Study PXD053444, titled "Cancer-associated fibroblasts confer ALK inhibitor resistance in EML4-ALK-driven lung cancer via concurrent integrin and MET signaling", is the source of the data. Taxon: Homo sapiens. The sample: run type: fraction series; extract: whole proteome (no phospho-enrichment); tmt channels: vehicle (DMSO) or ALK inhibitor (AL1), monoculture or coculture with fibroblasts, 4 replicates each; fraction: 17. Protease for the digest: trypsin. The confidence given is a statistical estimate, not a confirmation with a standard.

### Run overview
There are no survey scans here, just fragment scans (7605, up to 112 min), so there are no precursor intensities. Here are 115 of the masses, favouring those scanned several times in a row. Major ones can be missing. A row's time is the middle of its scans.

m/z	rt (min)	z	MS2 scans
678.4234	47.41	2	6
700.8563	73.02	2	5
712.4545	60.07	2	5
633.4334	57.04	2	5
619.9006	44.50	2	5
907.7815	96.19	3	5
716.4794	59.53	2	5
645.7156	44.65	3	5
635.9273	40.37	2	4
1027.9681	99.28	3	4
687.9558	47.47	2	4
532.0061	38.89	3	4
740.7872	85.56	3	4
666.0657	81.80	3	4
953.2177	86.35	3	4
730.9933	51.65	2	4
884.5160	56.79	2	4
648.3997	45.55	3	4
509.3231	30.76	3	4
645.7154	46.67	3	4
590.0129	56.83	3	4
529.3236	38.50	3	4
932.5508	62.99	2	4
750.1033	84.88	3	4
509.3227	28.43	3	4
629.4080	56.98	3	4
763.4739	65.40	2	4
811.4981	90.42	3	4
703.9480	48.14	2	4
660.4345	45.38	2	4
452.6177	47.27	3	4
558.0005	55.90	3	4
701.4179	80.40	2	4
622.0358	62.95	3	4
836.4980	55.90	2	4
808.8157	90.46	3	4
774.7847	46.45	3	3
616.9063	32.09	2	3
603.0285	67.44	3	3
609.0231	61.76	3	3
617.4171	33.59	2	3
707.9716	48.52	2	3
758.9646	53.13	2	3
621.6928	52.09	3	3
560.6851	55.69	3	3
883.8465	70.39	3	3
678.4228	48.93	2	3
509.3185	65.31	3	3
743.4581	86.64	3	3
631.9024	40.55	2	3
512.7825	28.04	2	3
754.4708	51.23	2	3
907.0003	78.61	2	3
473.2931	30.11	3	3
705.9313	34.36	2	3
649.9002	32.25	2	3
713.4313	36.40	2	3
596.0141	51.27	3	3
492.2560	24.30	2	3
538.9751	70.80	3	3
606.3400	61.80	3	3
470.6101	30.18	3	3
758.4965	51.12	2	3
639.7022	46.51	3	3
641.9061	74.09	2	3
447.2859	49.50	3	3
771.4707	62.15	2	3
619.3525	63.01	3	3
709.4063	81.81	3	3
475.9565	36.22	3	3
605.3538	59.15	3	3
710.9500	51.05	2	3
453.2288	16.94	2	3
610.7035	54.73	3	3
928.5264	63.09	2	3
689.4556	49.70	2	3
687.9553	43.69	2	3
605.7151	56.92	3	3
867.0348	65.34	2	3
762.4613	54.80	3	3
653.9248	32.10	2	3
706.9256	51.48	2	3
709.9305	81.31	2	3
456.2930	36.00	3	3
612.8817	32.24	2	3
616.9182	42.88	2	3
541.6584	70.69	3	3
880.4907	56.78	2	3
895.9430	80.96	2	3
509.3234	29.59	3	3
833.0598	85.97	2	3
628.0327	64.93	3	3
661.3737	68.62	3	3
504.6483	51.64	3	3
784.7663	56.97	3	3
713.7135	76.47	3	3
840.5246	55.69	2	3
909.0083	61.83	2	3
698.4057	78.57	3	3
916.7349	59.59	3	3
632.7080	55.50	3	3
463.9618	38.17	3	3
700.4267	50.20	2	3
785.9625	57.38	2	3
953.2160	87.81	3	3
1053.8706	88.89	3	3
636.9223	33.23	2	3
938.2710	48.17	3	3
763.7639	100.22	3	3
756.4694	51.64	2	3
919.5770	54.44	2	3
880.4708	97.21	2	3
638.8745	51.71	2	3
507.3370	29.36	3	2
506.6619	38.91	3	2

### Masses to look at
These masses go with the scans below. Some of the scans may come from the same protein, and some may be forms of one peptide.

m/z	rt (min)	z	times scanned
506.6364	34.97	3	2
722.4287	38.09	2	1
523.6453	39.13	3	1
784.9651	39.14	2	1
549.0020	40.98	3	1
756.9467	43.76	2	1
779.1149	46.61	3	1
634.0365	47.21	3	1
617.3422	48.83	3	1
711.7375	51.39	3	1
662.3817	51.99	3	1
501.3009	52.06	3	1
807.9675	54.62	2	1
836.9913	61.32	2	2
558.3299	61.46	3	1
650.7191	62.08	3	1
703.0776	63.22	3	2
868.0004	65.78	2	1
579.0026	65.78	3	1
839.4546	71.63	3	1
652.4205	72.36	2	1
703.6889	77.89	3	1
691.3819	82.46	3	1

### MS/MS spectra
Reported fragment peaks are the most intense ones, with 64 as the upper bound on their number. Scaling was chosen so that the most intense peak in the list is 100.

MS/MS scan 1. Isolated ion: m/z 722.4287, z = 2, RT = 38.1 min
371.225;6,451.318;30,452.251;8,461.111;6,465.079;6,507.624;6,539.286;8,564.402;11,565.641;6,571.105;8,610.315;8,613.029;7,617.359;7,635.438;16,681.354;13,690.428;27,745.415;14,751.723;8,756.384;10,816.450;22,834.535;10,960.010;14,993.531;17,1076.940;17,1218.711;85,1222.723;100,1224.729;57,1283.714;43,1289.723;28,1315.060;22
Proposed sequence: [+304.2071]-M[+15.9949]SAAQALK[+304.2071] (prob. 99%)
Source protein: Plectin (PLEC, Q15149)
Ions assigned: 451.318 = y1 +K[+304.2071], 564.402 = y2 +L, 635.438 = y3 +A, 834.535 = y5 +AQ, 452.251 = b1 +[+304.2071]-M[+15.9949], 539.286 = b2 +S, 610.315 = b3 +A, 681.354 = b4 +A, 993.531 = b7 +QAL, 617.359 = b4-CH4SO, 745.415 = b5-CH4SO, 816.450 = b6-CH4SO, 690.428 = p-CH4SO++

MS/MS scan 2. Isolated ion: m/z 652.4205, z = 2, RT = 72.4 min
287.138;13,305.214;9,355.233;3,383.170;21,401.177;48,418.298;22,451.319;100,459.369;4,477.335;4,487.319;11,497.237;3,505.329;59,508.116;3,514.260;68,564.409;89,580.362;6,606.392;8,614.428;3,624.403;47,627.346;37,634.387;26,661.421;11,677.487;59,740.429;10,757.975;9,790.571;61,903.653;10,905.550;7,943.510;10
Proposed sequence: [+42.0106]-MLNIILIK[+304.2071] (prob. 99%)
Source protein: Isoform 4 of WD repeat and SOCS box-containing protein 1 (WSB1, Q9Y6I7-4)
Ions assigned: 451.319 = y1 +K[+304.2071], 564.409 = y2 +I, 677.487 = y3 +L, 790.571 = y4 +I, 903.653 = y5 +I, 287.138 = b2 +[+42.0106]-ML, 514.260 = b4 +NI, 627.346 = b5 +I, 740.429 = b6 +L, 383.170 = b3-H2O, 497.237 = b4-NH3, 305.214 = whole tag

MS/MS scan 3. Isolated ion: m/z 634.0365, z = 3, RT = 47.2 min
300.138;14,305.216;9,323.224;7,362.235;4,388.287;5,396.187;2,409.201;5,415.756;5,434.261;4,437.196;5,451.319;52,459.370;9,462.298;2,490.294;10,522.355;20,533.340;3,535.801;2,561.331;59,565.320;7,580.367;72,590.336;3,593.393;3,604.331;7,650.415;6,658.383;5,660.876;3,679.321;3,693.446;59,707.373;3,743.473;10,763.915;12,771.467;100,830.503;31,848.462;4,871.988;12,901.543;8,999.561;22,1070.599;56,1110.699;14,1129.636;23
Proposed sequence: [+304.2071]-GQAPLPMAHIEK[+304.2071] (prob. 99%)
Source protein: Coiled-coil and C2 domain-containing protein 1B (CC2D1B, Q5T0F9)
Ions assigned: 451.319 = y1 +K[+304.2071], 580.367 = y2 +E, 693.446 = y3 +I, 830.503 = y4 +H, 415.756 = y4++, 901.543 = y5 +A, 1129.636 = y7 +PM, 565.320 = y7++, 362.235 = b1 +[+304.2071]-G, 490.294 = b2 +Q, 561.331 = b3 +A, 658.383 = b4 +P, 771.467 = b5 +L, 999.561 = b7 +PM, 1070.599 = b8 +A, 604.331 = b9++ +H, 660.876 = b10++ +I, 462.298 = a2, 533.340 = a3, 743.473 = a5, 300.138 = int(PMA), 437.196 = int(PMAH), 679.321 = int(PMAHIE), 305.216 = whole tag

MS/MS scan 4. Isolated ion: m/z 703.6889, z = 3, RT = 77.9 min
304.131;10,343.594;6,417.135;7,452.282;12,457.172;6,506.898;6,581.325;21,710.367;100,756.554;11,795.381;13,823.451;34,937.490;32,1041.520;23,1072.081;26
Proposed sequence: [+304.2071]-FEEM[+15.9949]NAELEENK[+304.2071] at M+2 (prob. 70%); or anything else (prob. 30%)
Source protein: E3 ubiquitin-protein ligase BRE1A (RNF20, Q5VTR2), if the peptide is right
Ions assigned: 823.451 = y4, 452.282 = b1 +[+304.2071]-F, 581.325 = b2 +E, 710.367 = b3 +E

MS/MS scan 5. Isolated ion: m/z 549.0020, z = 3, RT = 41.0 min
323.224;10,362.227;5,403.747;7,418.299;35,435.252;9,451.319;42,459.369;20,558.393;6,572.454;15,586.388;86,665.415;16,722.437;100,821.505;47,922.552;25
Proposed sequence: [+304.2071]-LPAHTVGDVK[+304.2071] (prob. 99%)
Source protein: Progranulin (GRN, P28799)
Ions assigned: 451.319 = y1 +K[+304.2071], 665.415 = y3 +DV, 722.437 = y4 +G, 821.505 = y5 +V, 922.552 = y6 +T, 418.299 = b1 +[+304.2071]-L, 586.388 = b3 +PA, 362.227 = b4++ +H, 403.747 = b5-H2O++, 558.393 = a3

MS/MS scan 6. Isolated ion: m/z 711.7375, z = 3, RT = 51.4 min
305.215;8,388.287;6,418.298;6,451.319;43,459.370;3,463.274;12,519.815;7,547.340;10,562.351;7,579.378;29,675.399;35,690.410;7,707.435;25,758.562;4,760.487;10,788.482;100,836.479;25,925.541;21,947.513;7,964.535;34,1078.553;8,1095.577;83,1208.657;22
Proposed sequence: [+304.2071]-LEQLHIMQEQQK[+304.2071] (prob. 99%)
Source protein: SCY1-like protein 2 (SCYL2, Q6P3W7)
Ions assigned: 451.319 = y1 +K[+304.2071], 579.378 = y2 +Q, 707.435 = y3 +Q, 836.479 = y4 +E, 964.535 = y5 +Q, 1095.577 = y6 +M, 1208.657 = y7 +I, 418.298 = b1 +[+304.2071]-L, 547.340 = b2 +E, 675.399 = b3 +Q, 788.482 = b4 +L, 925.541 = b5 +H, 463.274 = b5++, 519.815 = b6++ +I, 562.351 = y2-NH3, 690.410 = y3-NH3, 947.513 = y5-NH3, 1078.553 = y6-NH3, 760.487 = a4, 305.215 = whole tag

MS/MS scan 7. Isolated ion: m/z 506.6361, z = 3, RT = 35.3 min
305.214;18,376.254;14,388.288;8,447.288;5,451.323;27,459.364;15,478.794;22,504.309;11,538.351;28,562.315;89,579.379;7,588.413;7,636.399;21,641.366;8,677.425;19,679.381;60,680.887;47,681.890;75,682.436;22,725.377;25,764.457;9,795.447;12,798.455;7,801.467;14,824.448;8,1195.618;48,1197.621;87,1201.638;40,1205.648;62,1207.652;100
Proposed sequence: [+304.2071]-AADYVRSK[+304.2071] (prob. 99%)
Source protein: Mitochondrial pyruvate carrier 1 (MPC1, Q9Y5U8)
Ions assigned: 451.323 = y1 +K[+304.2071], 538.351 = y2 +S, 478.794 = y5++ +YVR, 376.254 = b1 +[+304.2071]-A, 447.288 = b2 +A, 562.315 = b3 +D, 725.377 = b4 +Y, 824.448 = b5 +V, 677.425 = y3-NH3, 305.214 = whole tag

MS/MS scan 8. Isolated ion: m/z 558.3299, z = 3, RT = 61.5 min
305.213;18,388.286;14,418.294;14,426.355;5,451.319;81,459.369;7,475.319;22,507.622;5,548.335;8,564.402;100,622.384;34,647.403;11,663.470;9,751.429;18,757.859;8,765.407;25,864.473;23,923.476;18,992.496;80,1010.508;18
Proposed sequence: [+304.2071]-LGFEDGSVLK[+304.2071] (prob. 99%)
Source protein: Ubiquitin carboxyl-terminal hydrolase isozyme L1 (UCHL1, P09936)
Ions assigned: 451.319 = y1 +K[+304.2071], 564.402 = y2 +L, 663.470 = y3 +V, 418.294 = b1 +[+304.2071]-L, 475.319 = b2 +G, 622.384 = b3 +F, 751.429 = b4 +E, 923.476 = b6 +DG, 1010.508 = b7 +S, 992.496 = b7-H2O, 305.213 = whole tag

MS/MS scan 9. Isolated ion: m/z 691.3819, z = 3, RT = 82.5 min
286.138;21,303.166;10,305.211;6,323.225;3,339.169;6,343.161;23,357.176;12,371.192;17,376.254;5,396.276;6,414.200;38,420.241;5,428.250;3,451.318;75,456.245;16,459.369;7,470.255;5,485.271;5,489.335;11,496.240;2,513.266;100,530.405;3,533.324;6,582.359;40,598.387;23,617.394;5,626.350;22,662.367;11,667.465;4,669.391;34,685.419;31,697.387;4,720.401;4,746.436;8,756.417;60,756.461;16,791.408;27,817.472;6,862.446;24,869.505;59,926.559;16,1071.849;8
Proposed sequence: no peptide assigned

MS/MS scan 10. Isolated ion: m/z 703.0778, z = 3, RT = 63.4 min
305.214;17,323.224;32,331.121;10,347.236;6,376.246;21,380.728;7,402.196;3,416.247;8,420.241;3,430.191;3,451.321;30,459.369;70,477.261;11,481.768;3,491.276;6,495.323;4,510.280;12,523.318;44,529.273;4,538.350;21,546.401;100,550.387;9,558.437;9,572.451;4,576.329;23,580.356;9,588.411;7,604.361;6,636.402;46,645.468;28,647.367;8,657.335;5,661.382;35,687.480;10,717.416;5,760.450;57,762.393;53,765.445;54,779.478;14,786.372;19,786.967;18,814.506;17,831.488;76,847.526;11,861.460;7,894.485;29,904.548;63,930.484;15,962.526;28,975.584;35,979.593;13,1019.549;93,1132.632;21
Proposed sequence: none found

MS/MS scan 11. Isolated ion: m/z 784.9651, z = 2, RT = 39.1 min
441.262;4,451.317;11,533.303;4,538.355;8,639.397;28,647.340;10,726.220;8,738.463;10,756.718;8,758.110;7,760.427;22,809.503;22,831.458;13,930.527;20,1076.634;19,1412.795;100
Proposed sequence: [+304.2071]-NNNLAVTSK[+304.2071] (prob. 99%)
Source protein: V-type proton ATPase subunit C 1 (ATP6V1C1, P21283)
Ions assigned: 451.317 = y1 +K[+304.2071], 538.355 = y2 +S, 639.397 = y3 +T, 738.463 = y4 +V, 809.503 = y5 +A, 533.303 = b2 +[+304.2071]-NN, 647.340 = b3 +N, 760.427 = b4 +L, 831.458 = b5 +A, 930.527 = b6 +V

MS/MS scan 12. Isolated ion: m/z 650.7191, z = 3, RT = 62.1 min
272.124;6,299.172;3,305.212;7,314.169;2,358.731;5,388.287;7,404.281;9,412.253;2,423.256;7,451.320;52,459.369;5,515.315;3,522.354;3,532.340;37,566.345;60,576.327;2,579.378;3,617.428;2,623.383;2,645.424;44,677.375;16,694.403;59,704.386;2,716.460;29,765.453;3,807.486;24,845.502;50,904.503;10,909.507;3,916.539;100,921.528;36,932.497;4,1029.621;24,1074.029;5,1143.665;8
Proposed sequence: [+304.2071]-VQIAEAINLQDK[+304.2071] (prob. 99%)
Source protein: GTPase-activating protein and VPS9 domain-containing protein 1 (GAPVD1, Q14C86)
Ions assigned: 451.320 = y1 +K[+304.2071], 566.345 = y2 +D, 694.403 = y3 +Q, 807.486 = y4 +L, 921.528 = y5 +N, 404.281 = b1 +[+304.2071]-V, 532.340 = b2 +Q, 645.424 = b3 +I, 716.460 = b4 +A, 845.502 = b5 +E, 916.539 = b6 +A, 1029.621 = b7 +I, 1143.665 = b8 +N, 677.375 = y3-NH3, 904.503 = y5-NH3, 515.315 = b2-NH3, 617.428 = a3, 272.124 = int(AEA), 299.172 = int(AIN), 314.169 = int(IAE), 412.253 = int(AINL), 305.212 = whole tag

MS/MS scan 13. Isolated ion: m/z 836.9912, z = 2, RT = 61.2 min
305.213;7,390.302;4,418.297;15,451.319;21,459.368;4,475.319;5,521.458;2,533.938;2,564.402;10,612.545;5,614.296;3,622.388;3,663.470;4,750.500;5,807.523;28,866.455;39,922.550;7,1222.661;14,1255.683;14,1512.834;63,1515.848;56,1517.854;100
The same neutral mass as scan 8, in a different charge state and at about the same time. Recurring here: that scan's b1, b2, b3, y1, y2 and y3.
Proposed sequence: [+304.2071]-LGFEDGSVLK[+304.2071] (prob. 99%)
Source protein: Ubiquitin carboxyl-terminal hydrolase isozyme L1 (UCHL1, P09936)
Ions assigned: 451.319 = y1 +K[+304.2071], 564.402 = y2 +L, 663.470 = y3 +V, 750.500 = y4 +S, 807.523 = y5 +G, 922.550 = y6 +D, 1255.683 = y9 +GFE, 418.297 = b1 +[+304.2071]-L, 475.319 = b2 +G, 622.388 = b3 +F, 866.455 = b5 +ED, 1222.661 = b9, 390.302 = a1, 305.213 = whole tag

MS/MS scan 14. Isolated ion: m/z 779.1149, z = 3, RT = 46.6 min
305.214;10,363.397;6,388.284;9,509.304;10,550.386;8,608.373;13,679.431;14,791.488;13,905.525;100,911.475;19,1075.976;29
Proposed sequence: [+304.2071]-FGVSSESK[+304.2071]PEEVK[+304.2071] (prob. 99%)
Source protein: Nuclear pore complex protein Nup153 (NUP153, P49790)
Ions assigned: 550.386 = y2 +VK[+304.2071], 679.431 = y3 +E, 905.525 = y5 +PE, 509.304 = b2 +[+304.2071]-FG, 608.373 = b3 +V, 911.475 = b6 +SSE, 305.214 = whole tag

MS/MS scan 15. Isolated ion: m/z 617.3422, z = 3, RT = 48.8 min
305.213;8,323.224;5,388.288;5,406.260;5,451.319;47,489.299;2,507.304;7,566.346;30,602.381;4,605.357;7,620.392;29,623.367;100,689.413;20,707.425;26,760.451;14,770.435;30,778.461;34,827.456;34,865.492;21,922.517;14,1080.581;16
Proposed sequence: [+304.2071]-TTLSASGTGFGDK[+304.2071] (prob. 99%)
Source protein: Nuclear pore complex protein Nup153 (NUP153, P49790)
Ions assigned: 451.319 = y1 +K[+304.2071], 566.346 = y2 +D, 623.367 = y3 +G, 770.435 = y4 +F, 827.456 = y5 +G, 406.260 = b1 +[+304.2071]-T, 507.304 = b2 +T, 620.392 = b3 +L, 707.425 = b4 +S, 778.461 = b5 +A, 865.492 = b6 +S, 922.517 = b7 +G, 1080.581 = b9 +TG, 605.357 = y3-H2O, 489.299 = b2-H2O, 602.381 = b3-H2O, 689.413 = b4-H2O, 760.451 = b5-H2O, 305.213 = whole tag

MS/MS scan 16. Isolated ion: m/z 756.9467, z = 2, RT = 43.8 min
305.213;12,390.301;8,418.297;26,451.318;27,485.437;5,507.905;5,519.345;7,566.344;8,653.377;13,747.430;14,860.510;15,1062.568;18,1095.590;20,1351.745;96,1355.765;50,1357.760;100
Proposed sequence: [+304.2071]-LTNNISDK[+304.2071] (prob. 99%)
Source protein: T-box transcription factor TBX3 (TBX3, O15119) (or a close relative)
Ions assigned: 451.318 = y1 +K[+304.2071], 566.344 = y2 +D, 653.377 = y3 +S, 1095.590 = y7, 418.297 = b1 +[+304.2071]-L, 519.345 = b2 +T, 747.430 = b4 +NN, 860.510 = b5 +I, 1062.568 = b7 +SD, 390.301 = a1, 305.213 = whole tag

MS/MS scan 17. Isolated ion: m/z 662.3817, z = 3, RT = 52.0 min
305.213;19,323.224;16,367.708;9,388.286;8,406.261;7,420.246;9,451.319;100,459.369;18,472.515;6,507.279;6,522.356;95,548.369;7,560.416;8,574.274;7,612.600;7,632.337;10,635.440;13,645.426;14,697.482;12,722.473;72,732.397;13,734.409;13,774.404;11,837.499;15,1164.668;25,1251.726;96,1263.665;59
Proposed sequence: [+304.2071]-TRGDGPFLDSLAK[+304.2071] (prob. 99%)
Source protein: Arpin (ARPIN, Q7Z6K5)
Ions assigned: 451.319 = y1 +K[+304.2071], 522.356 = y2 +A, 635.440 = y3 +L, 722.473 = y4 +S, 837.499 = y5 +D, 1251.726 = y9, 406.261 = b1 +[+304.2071]-T, 734.409 = b4 +RGD, 367.708 = b4++, 1263.665 = b9, 632.337 = b9++, 732.397 = b11++ +SL, 774.404 = b5-NH3, 305.213 = whole tag

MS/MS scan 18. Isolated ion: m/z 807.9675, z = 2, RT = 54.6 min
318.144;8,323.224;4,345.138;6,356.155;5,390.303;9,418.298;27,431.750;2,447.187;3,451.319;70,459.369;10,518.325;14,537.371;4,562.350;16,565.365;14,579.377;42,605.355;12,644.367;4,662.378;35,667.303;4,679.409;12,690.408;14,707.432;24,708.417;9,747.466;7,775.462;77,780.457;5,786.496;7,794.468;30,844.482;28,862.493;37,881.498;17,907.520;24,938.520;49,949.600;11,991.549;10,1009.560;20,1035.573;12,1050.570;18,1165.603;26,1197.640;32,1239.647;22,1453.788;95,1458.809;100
Proposed sequence: [+304.2071]-LFNEVQEK[+304.2071] (prob. 99%)
Source protein: RNA cytidine acetyltransferase (NAT10, Q9H0A0)
Ions assigned: 451.319 = y1 +K[+304.2071], 708.417 = y3 +QE, 1050.570 = y6 +NEV, 1197.640 = y7 +F, 418.298 = b1 +[+304.2071]-L, 565.365 = b2 +F, 679.409 = b3 +N, 907.520 = b5 +EV, 1035.573 = b6 +Q, 562.350 = y2-H2O, 690.408 = y3-H2O, 662.378 = b3-NH3, 390.303 = a1, 537.371 = a2
Probable co-eluting peptide: [+304.2071]-NVSGISFTENMGSSQQK[+304.2071]/3 at m/z 808.09, with 518.325 = b2, 579.377 = y2, 605.355 = b3, 707.432 = y3, 775.462 = b5, 794.468 = y4, 862.493 = b6, 881.498 = y5, 938.520 = y6, 1009.560 = b7, 1239.647 = b9

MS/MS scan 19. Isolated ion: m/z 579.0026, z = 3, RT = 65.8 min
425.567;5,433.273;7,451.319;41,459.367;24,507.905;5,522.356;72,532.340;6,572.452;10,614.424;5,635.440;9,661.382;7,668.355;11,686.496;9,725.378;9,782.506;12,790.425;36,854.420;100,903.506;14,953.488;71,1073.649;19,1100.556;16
Proposed sequence: [+304.2071]-SEFGEVFLAK[+304.2071] (prob. 99%)
Source protein: Inactive tyrosine-protein kinase 7 (PTK7, Q13308)
Ions assigned: 451.319 = y1 +K[+304.2071], 522.356 = y2 +A, 635.440 = y3 +L, 782.506 = y4 +F, 668.355 = b3 +[+304.2071]-SEF, 725.378 = b4 +G, 854.420 = b5 +E, 953.488 = b6 +V, 1100.556 = b7 +F

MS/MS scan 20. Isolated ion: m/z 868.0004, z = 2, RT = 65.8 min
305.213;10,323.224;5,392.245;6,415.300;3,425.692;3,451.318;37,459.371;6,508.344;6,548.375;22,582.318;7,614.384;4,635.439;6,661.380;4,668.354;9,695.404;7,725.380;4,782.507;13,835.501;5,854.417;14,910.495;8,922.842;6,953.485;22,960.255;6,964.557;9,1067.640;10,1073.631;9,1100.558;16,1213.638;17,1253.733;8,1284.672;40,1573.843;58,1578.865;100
The same neutral mass as scan 19, in a different charge state and at about the same time. The peaks in common include that scan's b3, b4, b5, b6, b7, y1, y3 and y4.
Proposed sequence: [+304.2071]-SEFGEVFLAK[+304.2071] (prob. 99%)
Source protein: Inactive tyrosine-protein kinase 7 (PTK7, Q13308)
Ions assigned: 451.318 = y1 +K[+304.2071], 635.439 = y3 +LA, 782.507 = y4 +F, 1067.640 = y7 +GEV, 392.245 = b1 +[+304.2071]-S, 668.354 = b3 +EF, 725.380 = b4 +G, 854.417 = b5 +E, 953.485 = b6 +V, 1100.558 = b7 +F, 1213.638 = b8 +L, 1284.672 = b9 +A, 305.213 = whole tag

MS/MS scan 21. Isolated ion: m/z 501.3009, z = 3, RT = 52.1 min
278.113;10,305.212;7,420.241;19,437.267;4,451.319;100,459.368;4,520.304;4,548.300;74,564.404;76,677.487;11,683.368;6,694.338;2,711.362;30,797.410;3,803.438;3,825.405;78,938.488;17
Proposed sequence: [+304.2071]-DQYNLLK[+304.2071] (prob. 99%)
Source protein: General vesicular transport factor p115 (USO1, O60763)
Ions assigned: 451.319 = y1 +K[+304.2071], 564.404 = y2 +L, 677.487 = y3 +L, 420.241 = b1 +[+304.2071]-D, 548.300 = b2 +Q, 711.362 = b3 +Y, 825.405 = b4 +N, 938.488 = b5 +L, 694.338 = b3-NH3, 520.304 = a2, 683.368 = a3, 797.410 = a4, 278.113 = int(YN), 305.212 = whole tag

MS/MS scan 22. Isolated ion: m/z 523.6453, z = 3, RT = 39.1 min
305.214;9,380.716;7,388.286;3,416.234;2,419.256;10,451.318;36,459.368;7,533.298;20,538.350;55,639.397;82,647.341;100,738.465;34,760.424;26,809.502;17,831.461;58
Same neutral mass as scan 11, at another charge and at about the same time. Shared peaks include scan 11's b3, b4, b5, y1, y2, y3, y4 and y5.
Proposed sequence: [+304.2071]-NNNLAVTSK[+304.2071] (prob. 99%)
Source protein: V-type proton ATPase subunit C 1 (ATP6V1C1, P21283)
Ions assigned: 451.318 = y1 +K[+304.2071], 538.350 = y2 +S, 639.397 = y3 +T, 738.465 = y4 +V, 809.502 = y5 +A, 419.256 = b1 +[+304.2071]-N, 533.298 = b2 +N, 647.341 = b3 +N, 760.424 = b4 +L, 831.461 = b5 +A, 305.214 = whole tag

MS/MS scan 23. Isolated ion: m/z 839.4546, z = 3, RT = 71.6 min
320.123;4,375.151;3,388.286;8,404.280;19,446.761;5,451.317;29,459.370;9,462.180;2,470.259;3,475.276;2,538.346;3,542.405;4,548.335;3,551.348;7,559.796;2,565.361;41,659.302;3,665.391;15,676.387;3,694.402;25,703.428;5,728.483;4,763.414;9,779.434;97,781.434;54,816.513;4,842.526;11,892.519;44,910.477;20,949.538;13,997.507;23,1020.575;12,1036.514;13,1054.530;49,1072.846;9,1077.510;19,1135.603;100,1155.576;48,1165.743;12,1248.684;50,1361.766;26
Proposed sequence: [+304.2071]-VFNNIGADLLTGSESENK[+304.2071] (prob. 99%)
Source protein: SCY1-like protein 2 (SCYL2, Q6P3W7)
Ions assigned: 451.317 = y1 +K[+304.2071], 565.361 = y2 +N, 694.402 = y3 +E, 781.434 = y4 +S, 910.477 = y5 +E, 997.507 = y6 +S, 1054.530 = y7 +G, 1155.576 = y8 +T, 404.280 = b1 +[+304.2071]-V, 551.348 = b2 +F, 665.391 = b3 +N, 779.434 = b4 +N, 892.519 = b5 +I, 949.538 = b6 +G, 1020.575 = b7 +A, 1135.603 = b8 +D, 1248.684 = b9 +L, 1361.766 = b10 +L, 548.335 = y2-NH3, 676.387 = y3-H2O, 1036.514 = y7-H2O, 375.151 = int(TGSE)

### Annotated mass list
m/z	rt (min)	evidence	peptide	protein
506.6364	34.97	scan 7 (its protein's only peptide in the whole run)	[+304.2071]-AADYVRSK[+304.2071]	MPC1 (rests on one peptide)
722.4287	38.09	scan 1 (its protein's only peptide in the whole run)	[+304.2071]-M[+15.9949]SAAQALK[+304.2071]	PLEC (rests on one peptide)
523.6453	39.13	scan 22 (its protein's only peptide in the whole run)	[+304.2071]-NNNLAVTSK[+304.2071]	ATP6V1C1 (rests on one peptide)
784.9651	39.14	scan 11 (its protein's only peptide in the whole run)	[+304.2071]-NNNLAVTSK[+304.2071]	ATP6V1C1 (rests on one peptide)
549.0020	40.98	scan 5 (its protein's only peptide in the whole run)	[+304.2071]-LPAHTVGDVK[+304.2071]	GRN (rests on one peptide)
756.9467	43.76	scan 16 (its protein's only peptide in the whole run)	[+304.2071]-LTNNISDK[+304.2071]	TBX3 (or a close relative) (rests on one peptide)
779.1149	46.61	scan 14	[+304.2071]-FGVSSESK[+304.2071]PEEVK[+304.2071]	NUP153
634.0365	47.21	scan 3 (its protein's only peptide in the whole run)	[+304.2071]-GQAPLPMAHIEK[+304.2071]	CC2D1B (rests on one peptide)
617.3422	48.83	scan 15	[+304.2071]-TTLSASGTGFGDK[+304.2071]	NUP153
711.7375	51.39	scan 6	[+304.2071]-LEQLHIMQEQQK[+304.2071]	SCYL2
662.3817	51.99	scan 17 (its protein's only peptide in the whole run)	[+304.2071]-TRGDGPFLDSLAK[+304.2071]	ARPIN (rests on one peptide)
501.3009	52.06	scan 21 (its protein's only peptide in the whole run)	[+304.2071]-DQYNLLK[+304.2071]	USO1 (rests on one peptide)
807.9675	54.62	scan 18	[+304.2071]-LFNEVQEK[+304.2071]	NAT10
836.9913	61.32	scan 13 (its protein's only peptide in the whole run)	[+304.2071]-LGFEDGSVLK[+304.2071]	UCHL1 (rests on one peptide)
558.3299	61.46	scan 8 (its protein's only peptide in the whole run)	[+304.2071]-LGFEDGSVLK[+304.2071]	UCHL1 (rests on one peptide)
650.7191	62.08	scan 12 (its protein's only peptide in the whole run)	[+304.2071]-VQIAEAINLQDK[+304.2071]	GAPVD1 (rests on one peptide)
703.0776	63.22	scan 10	unknown	-
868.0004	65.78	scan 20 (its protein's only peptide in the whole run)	[+304.2071]-SEFGEVFLAK[+304.2071]	PTK7 (rests on one peptide)
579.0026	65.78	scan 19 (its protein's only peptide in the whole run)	[+304.2071]-SEFGEVFLAK[+304.2071]	PTK7 (rests on one peptide)
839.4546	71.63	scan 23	[+304.2071]-VFNNIGADLLTGSESENK[+304.2071]	SCYL2
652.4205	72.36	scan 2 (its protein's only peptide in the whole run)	[+42.0106]-MLNIILIK[+304.2071]	WSB1 (rests on one peptide)
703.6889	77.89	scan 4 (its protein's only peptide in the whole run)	[+304.2071]-FEEM[+15.9949]NAELEENK[+304.2071] at M+2 (uncertain)	RNF20, if the peptide is right (rests on one peptide)
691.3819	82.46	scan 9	unknown	-

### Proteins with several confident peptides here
- Scans 6 and 23: 2 peptides of SCY1-like protein 2 (SCYL2, Q6P3W7). These scans cover residues 610-621 and 648-665 of its 929 residues.
- Scans 14 and 15: 2 peptides of Nuclear pore complex protein Nup153 (NUP153, P49790). These scans cover residues 706-718 and 961-973 of its 1475 residues.